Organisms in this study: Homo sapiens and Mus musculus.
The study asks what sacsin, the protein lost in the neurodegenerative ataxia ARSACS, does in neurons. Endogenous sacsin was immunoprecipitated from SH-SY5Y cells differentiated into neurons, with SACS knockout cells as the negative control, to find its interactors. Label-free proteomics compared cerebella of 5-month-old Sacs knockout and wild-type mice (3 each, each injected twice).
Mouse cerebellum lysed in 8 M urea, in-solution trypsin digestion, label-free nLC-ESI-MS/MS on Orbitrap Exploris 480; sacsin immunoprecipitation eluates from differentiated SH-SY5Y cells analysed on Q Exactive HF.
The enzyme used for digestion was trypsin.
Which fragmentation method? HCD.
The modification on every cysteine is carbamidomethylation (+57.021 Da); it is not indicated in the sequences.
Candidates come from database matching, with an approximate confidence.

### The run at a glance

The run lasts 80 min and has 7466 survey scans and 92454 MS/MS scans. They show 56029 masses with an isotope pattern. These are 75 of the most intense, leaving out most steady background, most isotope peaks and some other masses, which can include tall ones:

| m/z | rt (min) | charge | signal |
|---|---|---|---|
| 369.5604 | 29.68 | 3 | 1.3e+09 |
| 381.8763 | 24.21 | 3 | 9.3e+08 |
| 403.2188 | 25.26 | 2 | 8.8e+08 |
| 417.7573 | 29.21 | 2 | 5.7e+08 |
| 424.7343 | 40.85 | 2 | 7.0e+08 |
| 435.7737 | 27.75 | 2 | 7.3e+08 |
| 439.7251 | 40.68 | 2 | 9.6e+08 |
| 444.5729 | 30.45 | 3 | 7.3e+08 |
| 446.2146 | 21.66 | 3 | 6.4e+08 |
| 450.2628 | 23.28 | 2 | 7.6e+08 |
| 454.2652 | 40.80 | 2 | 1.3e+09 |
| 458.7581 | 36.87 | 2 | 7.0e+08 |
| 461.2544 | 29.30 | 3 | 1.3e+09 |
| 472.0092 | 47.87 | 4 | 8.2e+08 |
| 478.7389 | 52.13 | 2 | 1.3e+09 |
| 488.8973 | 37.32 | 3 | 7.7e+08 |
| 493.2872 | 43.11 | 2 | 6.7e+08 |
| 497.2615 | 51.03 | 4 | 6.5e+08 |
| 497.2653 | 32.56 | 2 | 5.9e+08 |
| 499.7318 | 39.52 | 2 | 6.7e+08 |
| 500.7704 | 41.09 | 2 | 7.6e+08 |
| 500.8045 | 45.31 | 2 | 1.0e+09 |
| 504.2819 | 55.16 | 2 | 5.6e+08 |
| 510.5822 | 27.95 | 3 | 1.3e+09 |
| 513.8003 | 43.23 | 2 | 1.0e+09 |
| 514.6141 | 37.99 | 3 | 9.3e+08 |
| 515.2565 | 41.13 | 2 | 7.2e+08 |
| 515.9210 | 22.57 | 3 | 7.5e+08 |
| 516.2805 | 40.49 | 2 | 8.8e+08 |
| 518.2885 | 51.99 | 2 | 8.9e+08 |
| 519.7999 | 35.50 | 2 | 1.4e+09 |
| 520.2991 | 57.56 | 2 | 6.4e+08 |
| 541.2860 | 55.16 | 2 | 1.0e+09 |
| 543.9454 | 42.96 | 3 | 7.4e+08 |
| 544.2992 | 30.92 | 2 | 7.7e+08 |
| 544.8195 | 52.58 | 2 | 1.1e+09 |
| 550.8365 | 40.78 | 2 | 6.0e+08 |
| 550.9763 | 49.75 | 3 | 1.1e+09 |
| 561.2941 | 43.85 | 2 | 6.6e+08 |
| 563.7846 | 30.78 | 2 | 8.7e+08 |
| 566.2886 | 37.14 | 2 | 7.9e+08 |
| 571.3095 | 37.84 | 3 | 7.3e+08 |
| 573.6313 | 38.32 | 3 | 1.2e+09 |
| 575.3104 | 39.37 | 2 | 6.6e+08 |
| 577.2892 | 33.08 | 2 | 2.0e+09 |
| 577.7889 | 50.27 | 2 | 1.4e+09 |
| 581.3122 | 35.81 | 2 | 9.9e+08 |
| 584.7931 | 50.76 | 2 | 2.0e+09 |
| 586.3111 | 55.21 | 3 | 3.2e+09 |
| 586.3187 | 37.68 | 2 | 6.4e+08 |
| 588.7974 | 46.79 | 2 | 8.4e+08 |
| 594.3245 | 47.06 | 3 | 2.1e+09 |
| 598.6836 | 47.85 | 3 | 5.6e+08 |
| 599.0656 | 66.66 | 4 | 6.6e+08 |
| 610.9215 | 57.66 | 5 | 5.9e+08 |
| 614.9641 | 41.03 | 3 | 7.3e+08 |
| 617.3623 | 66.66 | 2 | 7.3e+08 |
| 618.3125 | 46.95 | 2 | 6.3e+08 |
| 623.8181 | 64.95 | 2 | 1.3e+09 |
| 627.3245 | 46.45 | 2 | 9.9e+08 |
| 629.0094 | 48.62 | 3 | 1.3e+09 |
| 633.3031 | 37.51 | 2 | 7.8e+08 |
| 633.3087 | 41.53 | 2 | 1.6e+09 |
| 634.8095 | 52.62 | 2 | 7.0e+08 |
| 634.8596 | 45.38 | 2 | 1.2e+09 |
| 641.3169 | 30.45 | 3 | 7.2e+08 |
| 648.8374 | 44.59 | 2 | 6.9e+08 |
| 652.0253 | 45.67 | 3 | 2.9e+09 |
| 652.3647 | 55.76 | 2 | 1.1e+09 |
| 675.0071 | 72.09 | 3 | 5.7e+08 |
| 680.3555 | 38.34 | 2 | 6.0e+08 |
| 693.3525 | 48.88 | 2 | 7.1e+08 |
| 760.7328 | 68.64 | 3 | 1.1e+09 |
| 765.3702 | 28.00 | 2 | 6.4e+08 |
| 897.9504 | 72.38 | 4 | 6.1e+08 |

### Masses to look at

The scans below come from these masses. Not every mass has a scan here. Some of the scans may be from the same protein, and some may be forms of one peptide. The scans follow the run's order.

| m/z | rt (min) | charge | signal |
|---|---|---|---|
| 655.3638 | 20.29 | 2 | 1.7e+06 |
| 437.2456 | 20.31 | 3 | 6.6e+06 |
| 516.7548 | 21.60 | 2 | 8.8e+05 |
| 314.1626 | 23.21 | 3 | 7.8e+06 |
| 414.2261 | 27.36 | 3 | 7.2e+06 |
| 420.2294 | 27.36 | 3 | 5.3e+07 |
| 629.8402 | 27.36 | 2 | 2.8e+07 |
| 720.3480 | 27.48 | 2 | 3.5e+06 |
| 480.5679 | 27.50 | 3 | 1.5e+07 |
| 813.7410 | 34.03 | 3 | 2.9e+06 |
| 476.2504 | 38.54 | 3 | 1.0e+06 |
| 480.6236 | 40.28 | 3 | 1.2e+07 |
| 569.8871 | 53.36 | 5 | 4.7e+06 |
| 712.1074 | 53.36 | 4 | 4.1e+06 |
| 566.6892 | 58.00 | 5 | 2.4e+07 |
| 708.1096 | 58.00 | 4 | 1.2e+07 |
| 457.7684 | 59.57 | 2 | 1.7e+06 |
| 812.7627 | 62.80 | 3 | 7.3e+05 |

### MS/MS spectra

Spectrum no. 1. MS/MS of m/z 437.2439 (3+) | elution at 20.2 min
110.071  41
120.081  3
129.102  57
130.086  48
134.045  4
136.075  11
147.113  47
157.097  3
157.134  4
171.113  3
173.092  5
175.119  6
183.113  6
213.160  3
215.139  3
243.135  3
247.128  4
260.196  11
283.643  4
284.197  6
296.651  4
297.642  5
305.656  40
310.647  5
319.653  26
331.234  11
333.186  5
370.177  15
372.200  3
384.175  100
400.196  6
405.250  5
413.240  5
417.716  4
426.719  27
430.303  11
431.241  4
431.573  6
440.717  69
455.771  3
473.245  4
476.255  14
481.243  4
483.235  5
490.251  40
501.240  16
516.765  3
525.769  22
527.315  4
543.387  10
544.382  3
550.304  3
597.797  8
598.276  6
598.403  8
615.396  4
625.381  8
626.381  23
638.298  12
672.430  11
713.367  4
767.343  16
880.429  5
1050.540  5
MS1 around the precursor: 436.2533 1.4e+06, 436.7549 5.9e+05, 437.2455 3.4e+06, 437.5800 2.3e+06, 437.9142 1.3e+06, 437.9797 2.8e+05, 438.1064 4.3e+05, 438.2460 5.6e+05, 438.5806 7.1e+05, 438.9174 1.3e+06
Interpretation: NRETHEIVALK (0.99)
From: Cyclin-dependent kinase 5 (Cdk5, P49615)
What each peak is:
110.071  41 <H immonium>
120.081  3 <unassigned>
129.102  57 <y1-H2O>
130.086  48 <y1-NH3>
134.045  4 <unassigned>
136.075  11 <unassigned>
147.113  47 <y1>
157.097  3 <unassigned>
157.134  4 <unassigned>
171.113  3 <internal-VA>
173.092  5 <unassigned>
175.119  6 <unassigned>
183.113  6 <unassigned>
213.160  3 <internal-IV>
215.139  3 <internal-EI-CO>
243.135  3 <internal-EI>
247.128  4 <unassigned>
260.196  11 <y2>
283.643  4 <unassigned>
284.197  6 <internal-IVA>
296.651  4 <unassigned>
297.642  5 <unassigned>
305.656  40 <unassigned>
310.647  5 <b5-H2O(2+)>
319.653  26 <b5(2+)>
331.234  11 <y3>
333.186  5 <unassigned>
370.177  15 <unassigned>
372.200  3 <a3>
384.175  100 <b6(2+)>
400.196  6 <b3>
405.250  5 <y7(2+)>
413.240  5 <internal-EIVA>
417.716  4 <unassigned>
426.719  27 <unassigned>
430.303  11 <y4>
431.241  4 <precursor-H2O(3+)>
431.573  6 <precursor-NH3(3+)>
440.717  69 <b7(2+)>
455.771  3 <y8(2+)>
473.245  4 <a4>
476.255  14 <unassigned>
481.243  4 <b8-H2O(2+)>
483.235  5 <b4-H2O>
490.251  40 <b8(2+)>
501.240  16 <b4>
516.765  3 <b9-H2O(2+)>
525.769  22 <b9(2+)>
527.315  4 <unassigned>
543.387  10 <y5>
544.382  3 <unassigned>
550.304  3 <unassigned>
597.797  8 <unassigned>
598.276  6 <unassigned>
598.403  8 <unassigned>
615.396  4 <unassigned>
625.381  8 <unassigned>
626.381  23 <unassigned>
638.298  12 <b5>
672.430  11 <y6>
713.367  4 <unassigned>
767.343  16 <b6>
880.429  5 <b7>
1050.540  5 <b9>

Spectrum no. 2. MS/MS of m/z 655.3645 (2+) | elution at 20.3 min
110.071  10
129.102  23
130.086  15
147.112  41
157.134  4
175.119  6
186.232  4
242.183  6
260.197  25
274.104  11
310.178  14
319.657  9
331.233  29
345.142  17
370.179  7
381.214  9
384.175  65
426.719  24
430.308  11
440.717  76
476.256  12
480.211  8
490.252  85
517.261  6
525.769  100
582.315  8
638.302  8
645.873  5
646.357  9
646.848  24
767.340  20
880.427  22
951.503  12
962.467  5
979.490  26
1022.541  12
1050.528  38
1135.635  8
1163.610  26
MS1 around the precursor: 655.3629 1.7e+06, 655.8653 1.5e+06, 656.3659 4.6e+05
Same neutral mass as scan 1, in a different charge state and at about the same time. The peaks in common include scan 1's b7(2+), b8(2+), b9, b9(2+), y1, y2, y3 and y4.
Interpretation: NRETHEIVALK (0.99)
From: Cyclin-dependent kinase 5 (Cdk5, P49615)
What each peak is:
110.071  10 <H immonium>
129.102  23 <y1-H2O>
130.086  15 <y1-NH3>
147.112  41 <y1>
157.134  4 <unassigned>
175.119  6 <unassigned>
186.232  4 <unassigned>
242.183  6 <unassigned>
260.197  25 <y2>
274.104  11 <unassigned>
310.178  14 <unassigned>
319.657  9 <b5(2+)>
331.233  29 <y3>
345.142  17 <unassigned>
370.179  7 <unassigned>
381.214  9 <unassigned>
384.175  65 <b6(2+)>
426.719  24 <unassigned>
430.308  11 <y4>
440.717  76 <b7(2+)>
476.256  12 <unassigned>
480.211  8 <unassigned>
490.252  85 <b8(2+)>
517.261  6 <b9-NH3(2+)>
525.769  100 <b9(2+)>
582.315  8 <b10(2+)>
638.302  8 <b5>
645.873  5 <unassigned>
646.357  9 <precursor-H2O(2+)>
646.848  24 <precursor-NH3(2+)>
767.340  20 <b6>
880.427  22 <b7>
951.503  12 <a8>
962.467  5 <b8-NH3>
979.490  26 <b8>
1022.541  12 <y9-NH3>
1050.528  38 <b9>
1135.635  8 <unassigned>
1163.610  26 <b10>

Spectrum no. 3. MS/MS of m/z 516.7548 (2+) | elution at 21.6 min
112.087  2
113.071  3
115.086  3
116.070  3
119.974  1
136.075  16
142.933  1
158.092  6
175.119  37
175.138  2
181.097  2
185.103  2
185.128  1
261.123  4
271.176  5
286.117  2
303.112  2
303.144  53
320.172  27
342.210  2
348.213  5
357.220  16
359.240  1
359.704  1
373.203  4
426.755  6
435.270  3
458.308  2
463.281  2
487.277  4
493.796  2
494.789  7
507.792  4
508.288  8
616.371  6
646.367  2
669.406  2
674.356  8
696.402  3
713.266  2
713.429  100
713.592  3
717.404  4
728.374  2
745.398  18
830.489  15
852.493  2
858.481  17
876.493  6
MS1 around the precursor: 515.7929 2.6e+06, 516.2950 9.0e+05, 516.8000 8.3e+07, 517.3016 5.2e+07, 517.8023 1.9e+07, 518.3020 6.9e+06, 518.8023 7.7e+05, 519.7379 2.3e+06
Interpretation: no confident match
Seems to contain ions of: YRPGTVALR (2+), giving y1 175.12, b2 320.17, y3 359.24, y4 458.31, y7 713.43, b7 745.40, b8 858.48

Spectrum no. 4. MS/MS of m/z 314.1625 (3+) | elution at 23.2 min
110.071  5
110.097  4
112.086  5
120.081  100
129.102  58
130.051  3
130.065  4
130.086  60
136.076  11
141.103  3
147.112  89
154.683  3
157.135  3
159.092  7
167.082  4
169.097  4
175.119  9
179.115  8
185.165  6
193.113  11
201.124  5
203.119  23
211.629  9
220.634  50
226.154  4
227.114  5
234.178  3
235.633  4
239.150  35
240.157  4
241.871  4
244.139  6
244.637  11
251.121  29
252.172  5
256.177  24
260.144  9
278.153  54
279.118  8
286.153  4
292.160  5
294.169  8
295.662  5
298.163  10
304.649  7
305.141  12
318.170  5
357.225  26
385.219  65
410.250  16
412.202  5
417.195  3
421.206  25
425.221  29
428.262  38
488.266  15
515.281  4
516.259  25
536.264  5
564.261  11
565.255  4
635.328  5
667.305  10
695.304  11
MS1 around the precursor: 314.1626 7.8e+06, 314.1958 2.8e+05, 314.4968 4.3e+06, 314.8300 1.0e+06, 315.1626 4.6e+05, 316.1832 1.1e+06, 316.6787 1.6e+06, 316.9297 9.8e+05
Interpretation: VREMFMK (0.99)
From: NADH dehydrogenase [ubiquinone] 1 alpha subcomplex subunit 6 (Ndufa6, Q9CQZ5)
What each peak is:
110.071  5 <unassigned>
110.097  4 <unassigned>
112.086  5 <R-NH3 immonium>
120.081  100 <b2-NH3(2+)>
129.102  58 <y1-H2O>
130.051  3 <unassigned>
130.065  4 <unassigned>
130.086  60 <y1-NH3>
136.076  11 <unassigned>
141.103  3 <unassigned>
147.112  89 <y1>
154.683  3 <unassigned>
157.135  3 <unassigned>
159.092  7 <unassigned>
167.082  4 <unassigned>
169.097  4 <unassigned>
175.119  9 <unassigned>
179.115  8 <unassigned>
185.165  6 <unassigned>
193.113  11 <b3(2+)>
201.124  5 <unassigned>
203.119  23 <unassigned>
211.629  9 <unassigned>
220.634  50 <unassigned>
226.154  4 <unassigned>
227.114  5 <unassigned>
234.178  3 <unassigned>
235.633  4 <unassigned>
239.150  35 <b2-NH3>
240.157  4 <unassigned>
241.871  4 <unassigned>
244.139  6 <unassigned>
244.637  11 <unassigned>
251.121  29 <internal-MF-CO>
252.172  5 <unassigned>
256.177  24 <b2>
260.144  9 <y2-H2O>
278.153  54 <y2>
279.118  8 <internal-MF>
286.153  4 <unassigned>
292.160  5 <unassigned>
294.169  8 <unassigned>
295.662  5 <unassigned>
298.163  10 <unassigned>
304.649  7 <unassigned>
305.141  12 <unassigned>
318.170  5 <unassigned>
357.225  26 <a3>
385.219  65 <b3>
410.250  16 <unassigned>
412.202  5 <y6-H2O(2+)>
417.195  3 <unassigned>
421.206  25 <y6(2+)>
425.221  29 <y3>
428.262  38 <unassigned>
488.266  15 <a4>
515.281  4 <unassigned>
516.259  25 <b4>
536.264  5 <unassigned>
564.261  11 <internal-REMF>
565.255  4 <unassigned>
635.328  5 <unassigned>
667.305  10 <unassigned>
695.304  11 <unassigned>

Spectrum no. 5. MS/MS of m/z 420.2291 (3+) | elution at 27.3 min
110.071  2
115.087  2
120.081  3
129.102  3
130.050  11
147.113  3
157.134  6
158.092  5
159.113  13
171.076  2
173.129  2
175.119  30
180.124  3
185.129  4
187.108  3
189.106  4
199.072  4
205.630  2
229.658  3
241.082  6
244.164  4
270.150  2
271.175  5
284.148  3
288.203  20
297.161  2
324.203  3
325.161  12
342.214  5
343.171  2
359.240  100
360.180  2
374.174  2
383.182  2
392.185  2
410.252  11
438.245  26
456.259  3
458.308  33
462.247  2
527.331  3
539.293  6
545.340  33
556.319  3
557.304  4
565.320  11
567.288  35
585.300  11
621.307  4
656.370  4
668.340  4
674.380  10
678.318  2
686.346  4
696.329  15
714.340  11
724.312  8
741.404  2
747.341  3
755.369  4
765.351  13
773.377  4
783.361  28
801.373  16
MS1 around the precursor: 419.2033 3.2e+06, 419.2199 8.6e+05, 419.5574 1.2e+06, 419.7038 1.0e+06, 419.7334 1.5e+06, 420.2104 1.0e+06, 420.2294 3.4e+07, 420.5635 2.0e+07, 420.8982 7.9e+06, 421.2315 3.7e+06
Interpretation: EGRLEESVALR (0.99)
From: Protein phosphatase 3 catalytic subunit alpha (Ppp3ca, P63328)
What each peak is:
110.071  2 <unassigned>
115.087  2 <unassigned>
120.081  3 <unassigned>
129.102  3 <unassigned>
130.050  11 <unassigned>
147.113  3 <unassigned>
157.134  6 <internal-AL-CO>
158.092  5 <y1-NH3>
159.113  13 <internal-SV-CO>
171.076  2 <unassigned>
173.129  2 <unassigned>
175.119  30 <y1>
180.124  3 <y3(2+)>
185.129  4 <internal-AL>
187.108  3 <internal-SV>
189.106  4 <unassigned>
199.072  4 <unassigned>
205.630  2 <unassigned>
229.658  3 <y4(2+)>
241.082  6 <unassigned>
244.164  4 <unassigned>
270.150  2 <unassigned>
271.175  5 <y2-NH3>
284.148  3 <b5-H2O(2+)>
288.203  20 <y2>
297.161  2 <unassigned>
324.203  3 <unassigned>
325.161  12 <b3-H2O>
342.214  5 <y3-NH3>
343.171  2 <b3>
359.240  100 <y3>
360.180  2 <unassigned>
374.174  2 <unassigned>
383.182  2 <unassigned>
392.185  2 <b7-H2O(2+)>
410.252  11 <unassigned>
438.245  26 <b4-H2O>
456.259  3 <b4>
458.308  33 <y4>
462.247  2 <unassigned>
527.331  3 <y5-H2O>
539.293  6 <unassigned>
545.340  33 <y5>
556.319  3 <y10-H2O(2+)>
557.304  4 <a5>
565.320  11 <y10(2+)>
567.288  35 <b5-H2O>
585.300  11 <b5>
621.307  4 <unassigned>
656.370  4 <y6-H2O>
668.340  4 <unassigned>
674.380  10 <y6>
678.318  2 <unassigned>
686.346  4 <a6>
696.329  15 <b6-H2O>
714.340  11 <b6>
724.312  8 <unassigned>
741.404  2 <unassigned>
747.341  3 <unassigned>
755.369  4 <unassigned>
765.351  13 <unassigned>
773.377  4 <a7>
783.361  28 <b7-H2O>
801.373  16 <b7>

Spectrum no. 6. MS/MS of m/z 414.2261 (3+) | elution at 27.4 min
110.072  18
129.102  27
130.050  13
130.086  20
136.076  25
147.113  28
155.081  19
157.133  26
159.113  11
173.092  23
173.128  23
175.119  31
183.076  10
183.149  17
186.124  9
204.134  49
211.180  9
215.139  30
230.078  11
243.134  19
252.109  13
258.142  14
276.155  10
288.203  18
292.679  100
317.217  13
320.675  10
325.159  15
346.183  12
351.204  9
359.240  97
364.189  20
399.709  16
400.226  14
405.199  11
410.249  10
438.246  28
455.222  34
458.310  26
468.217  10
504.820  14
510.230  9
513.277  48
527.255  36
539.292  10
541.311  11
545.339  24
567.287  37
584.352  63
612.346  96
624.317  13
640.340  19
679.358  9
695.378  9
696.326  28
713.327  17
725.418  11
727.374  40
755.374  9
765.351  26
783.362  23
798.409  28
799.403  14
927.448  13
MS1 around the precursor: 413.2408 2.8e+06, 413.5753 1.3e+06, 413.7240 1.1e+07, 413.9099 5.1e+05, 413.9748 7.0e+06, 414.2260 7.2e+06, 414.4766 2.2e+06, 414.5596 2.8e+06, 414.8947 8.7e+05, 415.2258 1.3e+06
Interpretation: (-18.01)-EGRLEESVALR (0.25)
From: Protein phosphatase 3 catalytic subunit alpha (Ppp3ca, P63328), if the peptide is right
What each peak is:
110.072  18 <unassigned>
129.102  27 <unassigned>
130.050  13 <unassigned>
130.086  20 <unassigned>
136.076  25 <unassigned>
147.113  28 <unassigned>
155.081  19 <unassigned>
157.133  26 <unassigned>
159.113  11 <unassigned>
173.092  23 <unassigned>
173.128  23 <unassigned>
175.119  31 <y1>
183.076  10 <unassigned>
183.149  17 <unassigned>
186.124  9 <unassigned>
204.134  49 <unassigned>
211.180  9 <unassigned>
215.139  30 <unassigned>
230.078  11 <unassigned>
243.134  19 <unassigned>
252.109  13 <unassigned>
258.142  14 <internal-SVA>
276.155  10 <unassigned>
288.203  18 <y2>
292.679  100 <unassigned>
317.217  13 <unassigned>
320.675  10 <unassigned>
325.159  15 <b3>
346.183  12 <unassigned>
351.204  9 <unassigned>
359.240  97 <y3>
364.189  20 <unassigned>
399.709  16 <unassigned>
400.226  14 <unassigned>
405.199  11 <unassigned>
410.249  10 <a4>
438.246  28 <b4>
455.222  34 <unassigned>
458.310  26 <y4>
468.217  10 <unassigned>
504.820  14 <unassigned>
510.230  9 <unassigned>
513.277  48 <unassigned>
527.255  36 <unassigned>
539.292  10 <a5>
541.311  11 <unassigned>
545.339  24 <y5>
567.287  37 <b5>
584.352  63 <unassigned>
612.346  96 <unassigned>
624.317  13 <unassigned>
640.340  19 <unassigned>
679.358  9 <unassigned>
695.378  9 <unassigned>
696.326  28 <b6>
713.327  17 <unassigned>
725.418  11 <unassigned>
727.374  40 <unassigned>
755.374  9 <unassigned>
765.351  26 <b7-H2O>
783.362  23 <b7>
798.409  28 <unassigned>
799.403  14 <unassigned>
927.448  13 <unassigned>

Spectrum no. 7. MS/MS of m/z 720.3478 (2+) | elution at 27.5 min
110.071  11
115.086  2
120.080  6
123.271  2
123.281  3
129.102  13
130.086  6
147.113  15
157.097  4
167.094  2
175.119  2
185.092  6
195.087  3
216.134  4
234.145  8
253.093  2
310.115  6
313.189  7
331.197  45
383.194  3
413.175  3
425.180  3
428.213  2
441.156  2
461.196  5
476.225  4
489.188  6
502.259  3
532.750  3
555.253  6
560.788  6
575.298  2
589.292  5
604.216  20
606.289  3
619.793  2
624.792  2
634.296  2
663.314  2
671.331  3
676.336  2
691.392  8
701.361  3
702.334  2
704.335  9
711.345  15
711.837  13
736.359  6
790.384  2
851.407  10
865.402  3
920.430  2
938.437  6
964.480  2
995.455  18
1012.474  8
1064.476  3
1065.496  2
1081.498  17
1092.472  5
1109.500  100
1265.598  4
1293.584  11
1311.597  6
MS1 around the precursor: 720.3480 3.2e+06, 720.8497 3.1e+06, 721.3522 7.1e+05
Interpretation: FGDRVEFSGNPSK (0.99)
From: Sodium channel regulatory subunit beta-2 (Scn2b, Q56A07)
What each peak is:
110.071  11 <unassigned>
115.086  2 <unassigned>
120.080  6 <F immonium>
123.271  2 <unassigned>
123.281  3 <unassigned>
129.102  13 <y1-H2O>
130.086  6 <y1-NH3>
147.113  15 <y1>
157.097  4 <internal-PS-CO>
167.094  2 <unassigned>
175.119  2 <unassigned>
185.092  6 <internal-PS>
195.087  3 <unassigned>
216.134  4 <y2-H2O>
234.145  8 <y2>
253.093  2 <unassigned>
310.115  6 <unassigned>
313.189  7 <y3-H2O>
331.197  45 <y3>
383.194  3 <unassigned>
413.175  3 <unassigned>
425.180  3 <unassigned>
428.213  2 <y4-NH3>
441.156  2 <unassigned>
461.196  5 <unassigned>
476.225  4 <b4>
489.188  6 <unassigned>
502.259  3 <y5>
532.750  3 <unassigned>
555.253  6 <b10(2+)>
560.788  6 <y10(2+)>
575.298  2 <b5>
589.292  5 <y6>
604.216  20 <unassigned>
606.289  3 <unassigned>
619.793  2 <unassigned>
624.792  2 <unassigned>
634.296  2 <unassigned>
663.314  2 <unassigned>
671.331  3 <unassigned>
676.336  2 <a6>
691.392  8 <unassigned>
701.361  3 <unassigned>
702.334  2 <unassigned>
704.335  9 <b6>
711.345  15 <precursor-H2O(2+)>
711.837  13 <precursor-NH3(2+)>
736.359  6 <y7>
790.384  2 <unassigned>
851.407  10 <b7>
865.402  3 <y8>
920.430  2 <b8-H2O>
938.437  6 <b8>
964.480  2 <y9>
995.455  18 <b9>
1012.474  8 <unassigned>
1064.476  3 <unassigned>
1065.496  2 <unassigned>
1081.498  17 <a10>
1092.472  5 <b10-NH3>
1109.500  100 <b10>
1265.598  4 <unassigned>
1293.584  11 <b12>
1311.597  6 <unassigned>

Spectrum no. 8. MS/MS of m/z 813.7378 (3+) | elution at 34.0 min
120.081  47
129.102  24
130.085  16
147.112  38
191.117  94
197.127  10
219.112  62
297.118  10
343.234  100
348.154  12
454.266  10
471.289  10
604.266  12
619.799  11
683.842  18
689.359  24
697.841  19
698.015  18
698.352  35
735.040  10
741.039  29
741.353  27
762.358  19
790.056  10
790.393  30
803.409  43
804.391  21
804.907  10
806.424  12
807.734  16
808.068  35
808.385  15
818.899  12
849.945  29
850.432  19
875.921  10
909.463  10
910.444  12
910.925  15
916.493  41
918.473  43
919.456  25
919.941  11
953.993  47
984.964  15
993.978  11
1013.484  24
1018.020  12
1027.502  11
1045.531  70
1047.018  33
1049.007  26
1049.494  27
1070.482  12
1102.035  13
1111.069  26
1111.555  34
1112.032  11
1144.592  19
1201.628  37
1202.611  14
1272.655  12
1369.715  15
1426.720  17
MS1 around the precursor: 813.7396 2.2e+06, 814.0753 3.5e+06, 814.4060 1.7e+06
Interpretation: AFEGQAHSGKGPAGVELNSMQPVK (0.99)
From: Solute carrier family 2, facilitated glucose transporter member 3 (Slc2a3, P32037)
What each peak is:
120.081  47 <F immonium>
129.102  24 <y1-H2O>
130.085  16 <y1-NH3>
147.112  38 <y1>
191.117  94 <a2>
197.127  10 <internal-PV>
219.112  62 <b2>
297.118  10 <unassigned>
343.234  100 <y3>
348.154  12 <b3>
454.266  10 <y4-NH3>
471.289  10 <y4>
604.266  12 <b6>
619.799  11 <b13(2+)>
683.842  18 <unassigned>
689.359  24 <y6>
697.841  19 <b15(2+)>
698.015  18 <unassigned>
698.352  35 <unassigned>
735.040  10 <unassigned>
741.039  29 <y22(3+)>
741.353  27 <unassigned>
762.358  19 <b16(2+)>
790.056  10 <y23(3+)>
790.393  30 <unassigned>
803.409  43 <y7>
804.391  21 <unassigned>
804.907  10 <unassigned>
806.424  12 <y16(2+)>
807.734  16 <precursor-H2O(3+)>
808.068  35 <precursor-NH3(3+)>
808.385  15 <unassigned>
818.899  12 <b17(2+)>
849.945  29 <y17(2+)>
850.432  19 <unassigned>
875.921  10 <b18(2+)>
909.463  10 <y18-H2O(2+)>
910.444  12 <b19-H2O(2+)>
910.925  15 <b19-NH3(2+)>
916.493  41 <y8>
918.473  43 <y18(2+)>
919.456  25 <b19(2+)>
919.941  11 <unassigned>
953.993  47 <y19(2+)>
984.964  15 <b20(2+)>
993.978  11 <unassigned>
1013.484  24 <b10>
1018.020  12 <y20(2+)>
1027.502  11 <unassigned>
1045.531  70 <y9>
1047.018  33 <unassigned>
1049.007  26 <b21(2+)>
1049.494  27 <unassigned>
1070.482  12 <b11>
1102.035  13 <y22-H2O(2+)>
1111.069  26 <y22(2+)>
1111.555  34 <unassigned>
1112.032  11 <unassigned>
1144.592  19 <y10>
1201.628  37 <y11>
1202.611  14 <unassigned>
1272.655  12 <y12>
1369.715  15 <y13>
1426.720  17 <y14>

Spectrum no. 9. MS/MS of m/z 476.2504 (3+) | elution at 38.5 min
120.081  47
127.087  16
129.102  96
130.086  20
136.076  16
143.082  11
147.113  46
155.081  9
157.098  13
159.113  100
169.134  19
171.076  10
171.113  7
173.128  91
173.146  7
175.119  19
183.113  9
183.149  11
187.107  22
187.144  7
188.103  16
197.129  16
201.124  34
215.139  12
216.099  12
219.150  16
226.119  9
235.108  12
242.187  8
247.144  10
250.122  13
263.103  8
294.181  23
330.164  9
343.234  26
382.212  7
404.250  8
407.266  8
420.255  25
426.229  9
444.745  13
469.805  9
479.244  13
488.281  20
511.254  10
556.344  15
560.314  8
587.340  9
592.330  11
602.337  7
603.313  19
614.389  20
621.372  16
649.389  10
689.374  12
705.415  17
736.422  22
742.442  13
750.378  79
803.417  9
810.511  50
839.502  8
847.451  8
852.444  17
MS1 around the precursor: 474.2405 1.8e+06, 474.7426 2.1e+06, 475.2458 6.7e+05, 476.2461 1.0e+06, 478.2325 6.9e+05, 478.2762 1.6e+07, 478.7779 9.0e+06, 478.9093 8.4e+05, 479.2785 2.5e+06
Against scan 8, this peptide measures about 1012.46 Da lighter. Recurring here: that scan's y1, y3, y6 and y7.
Interpretation: GPAGVELNSMQPVK (0.90)
From: Solute carrier family 2, facilitated glucose transporter member 3 (Slc2a3, P32037)
What each peak is:
120.081  47 <unassigned>
127.087  16 <a2>
129.102  96 <y1-H2O>
130.086  20 <y1-NH3>
136.076  16 <unassigned>
143.082  11 <unassigned>
147.113  46 <y1>
155.081  9 <b2>
157.098  13 <unassigned>
159.113  100 <unassigned>
169.134  19 <unassigned>
171.076  10 <unassigned>
171.113  7 <unassigned>
173.128  91 <unassigned>
173.146  7 <unassigned>
175.119  19 <unassigned>
183.113  9 <unassigned>
183.149  11 <unassigned>
187.107  22 <unassigned>
187.144  7 <unassigned>
188.103  16 <unassigned>
197.129  16 <unassigned>
201.124  34 <unassigned>
215.139  12 <unassigned>
216.099  12 <unassigned>
219.150  16 <unassigned>
226.119  9 <b3>
235.108  12 <unassigned>
242.187  8 <unassigned>
247.144  10 <unassigned>
250.122  13 <unassigned>
263.103  8 <unassigned>
294.181  23 <unassigned>
330.164  9 <unassigned>
343.234  26 <y3>
382.212  7 <b5>
404.250  8 <unassigned>
407.266  8 <unassigned>
420.255  25 <unassigned>
426.229  9 <unassigned>
444.745  13 <unassigned>
469.805  9 <unassigned>
479.244  13 <unassigned>
488.281  20 <unassigned>
511.254  10 <b6>
556.344  15 <unassigned>
560.314  8 <unassigned>
587.340  9 <unassigned>
592.330  11 <unassigned>
602.337  7 <y5>
603.313  19 <unassigned>
614.389  20 <unassigned>
621.372  16 <unassigned>
649.389  10 <unassigned>
689.374  12 <y6>
705.415  17 <unassigned>
736.422  22 <unassigned>
742.442  13 <unassigned>
750.378  79 <unassigned>
803.417  9 <y7>
810.511  50 <unassigned>
839.502  8 <unassigned>
847.451  8 <unassigned>
852.444  17 <unassigned>

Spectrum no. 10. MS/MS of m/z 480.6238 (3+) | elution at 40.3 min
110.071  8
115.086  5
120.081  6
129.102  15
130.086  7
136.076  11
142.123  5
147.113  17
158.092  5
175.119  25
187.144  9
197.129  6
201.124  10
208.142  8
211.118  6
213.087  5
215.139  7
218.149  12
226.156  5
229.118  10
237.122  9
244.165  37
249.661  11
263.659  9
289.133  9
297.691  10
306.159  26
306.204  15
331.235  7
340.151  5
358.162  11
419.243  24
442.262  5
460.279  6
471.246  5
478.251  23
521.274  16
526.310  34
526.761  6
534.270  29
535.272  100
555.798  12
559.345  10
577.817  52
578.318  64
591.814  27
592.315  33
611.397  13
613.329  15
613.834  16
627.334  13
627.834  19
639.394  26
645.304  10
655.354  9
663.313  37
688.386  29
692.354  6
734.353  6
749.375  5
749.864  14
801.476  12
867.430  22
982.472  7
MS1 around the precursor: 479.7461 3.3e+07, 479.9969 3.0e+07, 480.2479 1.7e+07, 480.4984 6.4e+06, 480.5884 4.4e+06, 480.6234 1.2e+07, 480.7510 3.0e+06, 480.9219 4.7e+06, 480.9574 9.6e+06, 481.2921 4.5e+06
Interpretation: LRQQLIEVEIAK (0.99)
From: Microtubule cross-linking factor 3 (Mtcl3, Q6NZL0)
What each peak is:
110.071  8 <unassigned>
115.086  5 <unassigned>
120.081  6 <unassigned>
129.102  15 <y1-H2O>
130.086  7 <y1-NH3>
136.076  11 <unassigned>
142.123  5 <unassigned>
147.113  17 <y1>
158.092  5 <unassigned>
175.119  25 <unassigned>
187.144  9 <unassigned>
197.129  6 <unassigned>
201.124  10 <y2-NH3>
208.142  8 <unassigned>
211.118  6 <unassigned>
213.087  5 <unassigned>
215.139  7 <unassigned>
218.149  12 <y2>
226.156  5 <unassigned>
229.118  10 <unassigned>
237.122  9 <unassigned>
244.165  37 <unassigned>
249.661  11 <unassigned>
263.659  9 <b4(2+)>
289.133  9 <unassigned>
297.691  10 <unassigned>
306.159  26 <unassigned>
306.204  15 <unassigned>
331.235  7 <y3>
340.151  5 <unassigned>
358.162  11 <unassigned>
419.243  24 <unassigned>
442.262  5 <y4-H2O>
460.279  6 <y4>
471.246  5 <unassigned>
478.251  23 <unassigned>
521.274  16 <unassigned>
526.310  34 <b4>
526.761  6 <unassigned>
534.270  29 <unassigned>
535.272  100 <unassigned>
555.798  12 <unassigned>
559.345  10 <y5>
577.817  52 <unassigned>
578.318  64 <unassigned>
591.814  27 <unassigned>
592.315  33 <unassigned>
611.397  13 <a5>
613.329  15 <unassigned>
613.834  16 <unassigned>
627.334  13 <unassigned>
627.834  19 <unassigned>
639.394  26 <b5>
645.304  10 <unassigned>
655.354  9 <unassigned>
663.313  37 <unassigned>
688.386  29 <y6>
692.354  6 <unassigned>
734.353  6 <unassigned>
749.375  5 <unassigned>
749.864  14 <unassigned>
801.476  12 <y7>
867.430  22 <unassigned>
982.472  7 <unassigned>

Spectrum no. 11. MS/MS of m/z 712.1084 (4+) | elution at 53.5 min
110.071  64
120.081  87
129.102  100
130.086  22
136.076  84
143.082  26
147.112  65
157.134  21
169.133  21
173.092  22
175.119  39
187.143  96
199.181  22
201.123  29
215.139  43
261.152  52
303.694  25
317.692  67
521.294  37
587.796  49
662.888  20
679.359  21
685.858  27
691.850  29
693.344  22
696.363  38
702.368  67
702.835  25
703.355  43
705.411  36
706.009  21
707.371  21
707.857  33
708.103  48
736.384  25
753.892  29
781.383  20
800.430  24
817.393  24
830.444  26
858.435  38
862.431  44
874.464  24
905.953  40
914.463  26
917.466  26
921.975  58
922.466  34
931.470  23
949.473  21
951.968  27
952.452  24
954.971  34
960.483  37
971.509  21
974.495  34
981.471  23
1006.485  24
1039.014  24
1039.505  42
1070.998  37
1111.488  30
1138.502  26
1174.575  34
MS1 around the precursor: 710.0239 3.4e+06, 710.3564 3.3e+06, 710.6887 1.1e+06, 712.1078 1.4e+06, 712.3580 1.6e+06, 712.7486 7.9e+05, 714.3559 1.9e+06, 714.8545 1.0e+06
Interpretation: RHLNLAENSSYM(+15.99)HVYRELEQAIR (0.90)
From: Protein kinase C and casein kinase substrate in neurons protein 1 (Pacsin1, Q61644)
What each peak is:
110.071  64 <H immonium>
120.081  87 <unassigned>
129.102  100 <unassigned>
130.086  22 <unassigned>
136.076  84 <Y immonium>
143.082  26 <unassigned>
147.112  65 <unassigned>
157.134  21 <unassigned>
169.133  21 <unassigned>
173.092  22 <unassigned>
175.119  39 <y1>
187.143  96 <unassigned>
199.181  22 <unassigned>
201.123  29 <unassigned>
215.139  43 <unassigned>
261.152  52 <b4(2+)>
303.694  25 <unassigned>
317.692  67 <b5(2+)>
521.294  37 <b4>
587.796  49 <unassigned>
662.888  20 <unassigned>
679.359  21 <unassigned>
685.858  27 <unassigned>
691.850  29 <unassigned>
693.344  22 <unassigned>
696.363  38 <unassigned>
702.368  67 <unassigned>
702.835  25 <unassigned>
703.355  43 <unassigned>
705.411  36 <b6>
706.009  21 <unassigned>
707.371  21 <y11(2+)>
707.857  33 <precursor-NH3(4+)>
708.103  48 <precursor-NH3(4+) 13C>
736.384  25 <unassigned>
753.892  29 <unassigned>
781.383  20 <unassigned>
800.430  24 <unassigned>
817.393  24 <unassigned>
830.444  26 <unassigned>
858.435  38 <unassigned>
862.431  44 <y13(2+)>
874.464  24 <unassigned>
905.953  40 <y14(2+)>
914.463  26 <unassigned>
917.466  26 <y15-CH4SO(2+)>
921.975  58 <unassigned>
922.466  34 <unassigned>
931.470  23 <b8-NH3>
949.473  21 <y15(2+)>
951.968  27 <unassigned>
952.452  24 <unassigned>
954.971  34 <unassigned>
960.483  37 <unassigned>
971.509  21 <unassigned>
974.495  34 <unassigned>
981.471  23 <unassigned>
1006.485  24 <y16(2+)>
1039.014  24 <y17-CH4SO(2+)>
1039.505  42 <unassigned>
1070.998  37 <y17(2+)>
1111.488  30 <unassigned>
1138.502  26 <unassigned>
1174.575  34 <unassigned>

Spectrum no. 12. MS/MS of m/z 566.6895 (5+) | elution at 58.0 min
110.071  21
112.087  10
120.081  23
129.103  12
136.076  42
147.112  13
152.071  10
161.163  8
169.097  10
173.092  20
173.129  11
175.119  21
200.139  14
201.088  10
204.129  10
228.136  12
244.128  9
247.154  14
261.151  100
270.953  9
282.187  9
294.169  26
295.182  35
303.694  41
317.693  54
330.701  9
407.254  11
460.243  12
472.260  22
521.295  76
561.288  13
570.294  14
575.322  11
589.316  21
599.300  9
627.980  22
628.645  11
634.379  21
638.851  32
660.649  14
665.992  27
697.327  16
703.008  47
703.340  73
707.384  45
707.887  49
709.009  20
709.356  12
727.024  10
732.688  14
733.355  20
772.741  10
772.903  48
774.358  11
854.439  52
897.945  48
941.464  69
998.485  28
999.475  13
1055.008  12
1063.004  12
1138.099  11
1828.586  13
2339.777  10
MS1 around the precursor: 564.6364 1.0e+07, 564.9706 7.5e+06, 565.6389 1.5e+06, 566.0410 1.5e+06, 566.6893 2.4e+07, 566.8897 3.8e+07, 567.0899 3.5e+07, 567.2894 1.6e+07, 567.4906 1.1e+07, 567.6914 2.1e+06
Relative to scan 11, this peptide measures about 15.99 Da lighter. Shared peaks include scan 11's b4, b4(2+), b5(2+), y1 and y11(2+). Shifted by that mass, divided by the ion's charge: scan 11's y13(2+) to 854.44, y14(2+) to 897.95, y15(2+) to 941.46, y16(2+) to 998.49, y17(2+) to 1063.00.
Interpretation: RHLNLAENSSYMHVYRELEQAIR (0.99)
From: Protein kinase C and casein kinase substrate in neurons protein 1 (Pacsin1, Q61644)
What each peak is:
110.071  21 <H immonium>
112.087  10 <R-NH3 immonium>
120.081  23 <unassigned>
129.103  12 <unassigned>
136.076  42 <Y immonium>
147.112  13 <unassigned>
152.071  10 <unassigned>
161.163  8 <unassigned>
169.097  10 <unassigned>
173.092  20 <internal-AE-CO>
173.129  11 <unassigned>
175.119  21 <y1>
200.139  14 <internal-LN-CO>
201.088  10 <internal-AE>
204.129  10 <b3(2+)>
228.136  12 <internal-LN>
244.128  9 <unassigned>
247.154  14 <unassigned>
261.151  100 <b4(2+)>
270.953  9 <unassigned>
282.187  9 <unassigned>
294.169  26 <b2>
295.182  35 <unassigned>
303.694  41 <unassigned>
317.693  54 <b5(2+)>
330.701  9 <unassigned>
407.254  11 <b3>
460.243  12 <unassigned>
472.260  22 <unassigned>
521.295  76 <b4>
561.288  13 <unassigned>
570.294  14 <unassigned>
575.322  11 <unassigned>
589.316  21 <y9(2+)>
599.300  9 <unassigned>
627.980  22 <y15(3+)>
628.645  11 <unassigned>
634.379  21 <b5>
638.851  32 <y10(2+)>
660.649  14 <unassigned>
665.992  27 <y16(3+)>
697.327  16 <unassigned>
703.008  47 <unassigned>
703.340  73 <unassigned>
707.384  45 <y11(2+)>
707.887  49 <y11(2+) 13C>
709.009  20 <y17(3+)>
709.356  12 <unassigned>
727.024  10 <unassigned>
732.688  14 <y18(3+)>
733.355  20 <unassigned>
772.741  10 <unassigned>
772.903  48 <y12(2+)>
774.358  11 <unassigned>
854.439  52 <y13(2+)>
897.945  48 <y14(2+)>
941.464  69 <y15(2+)>
998.485  28 <y16(2+)>
999.475  13 <unassigned>
1055.008  12 <unassigned>
1063.004  12 <y17(2+)>
1138.099  11 <unassigned>
1828.586  13 <unassigned>
2339.777  10 <unassigned>

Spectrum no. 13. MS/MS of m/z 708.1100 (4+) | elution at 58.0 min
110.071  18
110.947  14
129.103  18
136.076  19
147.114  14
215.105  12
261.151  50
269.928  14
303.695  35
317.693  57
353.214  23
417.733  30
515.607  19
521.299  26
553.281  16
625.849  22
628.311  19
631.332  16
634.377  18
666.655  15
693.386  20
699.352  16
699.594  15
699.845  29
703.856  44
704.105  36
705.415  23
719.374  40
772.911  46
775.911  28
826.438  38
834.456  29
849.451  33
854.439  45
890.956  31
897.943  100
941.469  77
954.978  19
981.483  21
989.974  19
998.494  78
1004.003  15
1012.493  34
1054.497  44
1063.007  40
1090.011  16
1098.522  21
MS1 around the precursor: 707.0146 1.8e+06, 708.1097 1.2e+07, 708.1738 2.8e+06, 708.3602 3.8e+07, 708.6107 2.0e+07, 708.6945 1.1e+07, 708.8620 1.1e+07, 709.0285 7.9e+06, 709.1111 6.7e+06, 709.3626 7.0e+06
Same neutral mass as scan 12, at another charge and at about the same time. Recurring here: scan 12's b5, b5(2+), y12(2+), y13(2+), y14(2+), y15(2+), y16(2+) and y17(2+).
Interpretation: RHLNLAENSSYMHVYRELEQAIR (0.90)
From: Protein kinase C and casein kinase substrate in neurons protein 1 (Pacsin1, Q61644)
What each peak is:
110.071  18 <H immonium>
110.947  14 <unassigned>
129.103  18 <unassigned>
136.076  19 <Y immonium>
147.114  14 <unassigned>
215.105  12 <unassigned>
261.151  50 <b4(2+)>
269.928  14 <unassigned>
303.695  35 <unassigned>
317.693  57 <b5(2+)>
353.214  23 <b6(2+)>
417.733  30 <b7(2+)>
515.607  19 <y12(3+)>
521.299  26 <b4>
553.281  16 <b10-NH3(2+)>
625.849  22 <unassigned>
628.311  19 <unassigned>
631.332  16 <unassigned>
634.377  18 <b5>
666.655  15 <unassigned>
693.386  20 <unassigned>
699.352  16 <unassigned>
699.594  15 <unassigned>
699.845  29 <b12-H2O(2+)>
703.856  44 <precursor-NH3(4+)>
704.105  36 <precursor-NH3(4+) 13C>
705.415  23 <b6>
719.374  40 <unassigned>
772.911  46 <y12(2+)>
775.911  28 <unassigned>
826.438  38 <unassigned>
834.456  29 <b7>
849.451  33 <unassigned>
854.439  45 <y13(2+)>
890.956  31 <unassigned>
897.943  100 <y14(2+)>
941.469  77 <y15(2+)>
954.978  19 <unassigned>
981.483  21 <unassigned>
989.974  19 <y16-NH3(2+)>
998.494  78 <y16(2+)>
1004.003  15 <unassigned>
1012.493  34 <unassigned>
1054.497  44 <y17-NH3(2+)>
1063.007  40 <y17(2+)>
1090.011  16 <y18-NH3(2+)>
1098.522  21 <y18(2+)>

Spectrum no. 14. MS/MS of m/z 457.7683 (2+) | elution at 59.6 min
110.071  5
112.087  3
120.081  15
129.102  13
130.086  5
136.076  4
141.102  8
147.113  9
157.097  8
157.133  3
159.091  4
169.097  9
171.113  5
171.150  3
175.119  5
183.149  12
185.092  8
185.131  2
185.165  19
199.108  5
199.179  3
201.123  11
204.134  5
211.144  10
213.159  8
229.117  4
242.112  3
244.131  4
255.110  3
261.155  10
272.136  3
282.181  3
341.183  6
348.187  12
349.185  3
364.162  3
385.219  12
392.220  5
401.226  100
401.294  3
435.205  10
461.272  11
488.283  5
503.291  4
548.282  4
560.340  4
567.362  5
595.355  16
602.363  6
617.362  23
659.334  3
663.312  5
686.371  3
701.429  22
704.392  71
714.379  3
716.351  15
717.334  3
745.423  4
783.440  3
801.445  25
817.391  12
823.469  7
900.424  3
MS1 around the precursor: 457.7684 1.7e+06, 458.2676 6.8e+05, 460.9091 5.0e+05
Interpretation: LPSGVLSGGK (0.99)
From: Protein phosphatase 3 catalytic subunit alpha (Ppp3ca, P63328)
What each peak is:
110.071  5 <unassigned>
112.087  3 <unassigned>
120.081  15 <unassigned>
129.102  13 <y1-H2O>
130.086  5 <y1-NH3>
136.076  4 <unassigned>
141.102  8 <unassigned>
147.113  9 <y1>
157.097  8 <internal-GV>
157.133  3 <unassigned>
159.091  4 <unassigned>
169.097  9 <unassigned>
171.113  5 <unassigned>
171.150  3 <unassigned>
175.119  5 <unassigned>
183.149  12 <a2>
185.092  8 <internal-PS>
185.131  2 <unassigned>
185.165  19 <internal-VL-CO>
199.108  5 <unassigned>
199.179  3 <unassigned>
201.123  11 <internal-LS>
204.134  5 <y2>
211.144  10 <b2>
213.159  8 <internal-VL>
229.117  4 <unassigned>
242.112  3 <internal-PSG>
244.131  4 <y3-NH3>
255.110  3 <unassigned>
261.155  10 <y3>
272.136  3 <unassigned>
282.181  3 <unassigned>
341.183  6 <internal-PSGV>
348.187  12 <y4>
349.185  3 <unassigned>
364.162  3 <unassigned>
385.219  12 <unassigned>
392.220  5 <y9-H2O(2+)>
401.226  100 <y9(2+)>
401.294  3 <unassigned>
435.205  10 <unassigned>
461.272  11 <y5>
488.283  5 <unassigned>
503.291  4 <unassigned>
548.282  4 <unassigned>
560.340  4 <y6>
567.362  5 <unassigned>
595.355  16 <unassigned>
602.363  6 <unassigned>
617.362  23 <y7>
659.334  3 <unassigned>
663.312  5 <unassigned>
686.371  3 <unassigned>
701.429  22 <unassigned>
704.392  71 <y8>
714.379  3 <unassigned>
716.351  15 <unassigned>
717.334  3 <unassigned>
745.423  4 <unassigned>
783.440  3 <y9-H2O>
801.445  25 <y9>
817.391  12 <unassigned>
823.469  7 <unassigned>
900.424  3 <unassigned>

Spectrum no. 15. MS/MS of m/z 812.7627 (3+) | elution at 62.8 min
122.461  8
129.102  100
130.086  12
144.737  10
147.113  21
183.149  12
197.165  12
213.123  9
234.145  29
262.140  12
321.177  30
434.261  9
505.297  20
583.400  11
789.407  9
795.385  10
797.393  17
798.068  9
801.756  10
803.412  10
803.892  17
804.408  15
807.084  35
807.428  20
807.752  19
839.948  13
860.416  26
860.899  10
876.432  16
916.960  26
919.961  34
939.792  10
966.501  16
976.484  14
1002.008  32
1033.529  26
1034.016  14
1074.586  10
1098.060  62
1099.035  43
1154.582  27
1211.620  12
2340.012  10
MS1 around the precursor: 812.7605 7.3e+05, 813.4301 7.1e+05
Interpretation: KIENLCAMGFDRNAVIVALSSK (0.99)
From: Ubiquitin-conjugating enzyme E2 K (Ube2k, P61087)
What each peak is:
122.461  8 <unassigned>
129.102  100 <y1-H2O>
130.086  12 <y1-NH3>
144.737  10 <unassigned>
147.113  21 <y1>
183.149  12 <unassigned>
197.165  12 <unassigned>
213.123  9 <unassigned>
234.145  29 <y2>
262.140  12 <unassigned>
321.177  30 <y3>
434.261  9 <y4>
505.297  20 <y5>
583.400  11 <unassigned>
789.407  9 <unassigned>
795.385  10 <unassigned>
797.393  17 <unassigned>
798.068  9 <unassigned>
801.756  10 <unassigned>
803.412  10 <unassigned>
803.892  17 <unassigned>
804.408  15 <unassigned>
807.084  35 <precursor-NH3(3+)>
807.428  20 <unassigned>
807.752  19 <unassigned>
839.948  13 <y16(2+)>
860.416  26 <b15(2+)>
860.899  10 <unassigned>
876.432  16 <unassigned>
916.960  26 <b16(2+)>
919.961  34 <y17(2+)>
939.792  10 <unassigned>
966.501  16 <b17(2+)>
976.484  14 <unassigned>
1002.008  32 <b18(2+)>
1033.529  26 <y19(2+)>
1034.016  14 <unassigned>
1074.586  10 <unassigned>
1098.060  62 <y20(2+)>
1099.035  43 <unassigned>
1154.582  27 <y21(2+)>
1211.620  12 <unassigned>
2340.012  10 <unassigned>

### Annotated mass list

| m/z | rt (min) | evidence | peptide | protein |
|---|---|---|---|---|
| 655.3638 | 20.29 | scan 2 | NRETHEIVALK | Cdk5 |
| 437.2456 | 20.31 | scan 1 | NRETHEIVALK | Cdk5 |
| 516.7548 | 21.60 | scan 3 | unknown | - |
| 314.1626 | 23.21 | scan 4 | VREMFMK | Ndufa6 |
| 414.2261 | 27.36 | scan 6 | (-18.01)-EGRLEESVALR (only a guess) | Ppp3ca, if the peptide is right |
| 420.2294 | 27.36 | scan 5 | EGRLEESVALR | Ppp3ca |
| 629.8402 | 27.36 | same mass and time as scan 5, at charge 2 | EGRLEESVALR | Ppp3ca |
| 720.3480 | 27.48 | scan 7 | FGDRVEFSGNPSK | Scn2b |
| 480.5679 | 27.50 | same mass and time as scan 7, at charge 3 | FGDRVEFSGNPSK | Scn2b |
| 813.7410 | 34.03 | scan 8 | AFEGQAHSGKGPAGVELNSMQPVK | Slc2a3 |
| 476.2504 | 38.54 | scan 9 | GPAGVELNSMQPVK | Slc2a3 |
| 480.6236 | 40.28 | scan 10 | LRQQLIEVEIAK | Mtcl3 |
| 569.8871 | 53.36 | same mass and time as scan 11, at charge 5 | RHLNLAENSSYM(+15.99)HVYRELEQAIR | Pacsin1 |
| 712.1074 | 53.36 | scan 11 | RHLNLAENSSYM(+15.99)HVYRELEQAIR | Pacsin1 |
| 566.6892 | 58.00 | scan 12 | RHLNLAENSSYMHVYRELEQAIR | Pacsin1 |
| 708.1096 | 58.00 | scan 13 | RHLNLAENSSYMHVYRELEQAIR | Pacsin1 |
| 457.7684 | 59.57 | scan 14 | LPSGVLSGGK | Ppp3ca |
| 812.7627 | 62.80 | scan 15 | KIENLCAMGFDRNAVIVALSSK | Ube2k |

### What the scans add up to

- Scans 5 and 14: 2 peptides of Protein phosphatase 3 catalytic subunit alpha (Ppp3ca, P63328). These scans cover residues 53-63 and 432-441 of its 521 residues. Scan 6 may belong here too.
- Scans 8 and 9: 2 peptides of Solute carrier family 2, facilitated glucose transporter member 3 (Slc2a3, P32037). These scans cover residues 464-487 of its 493 residues.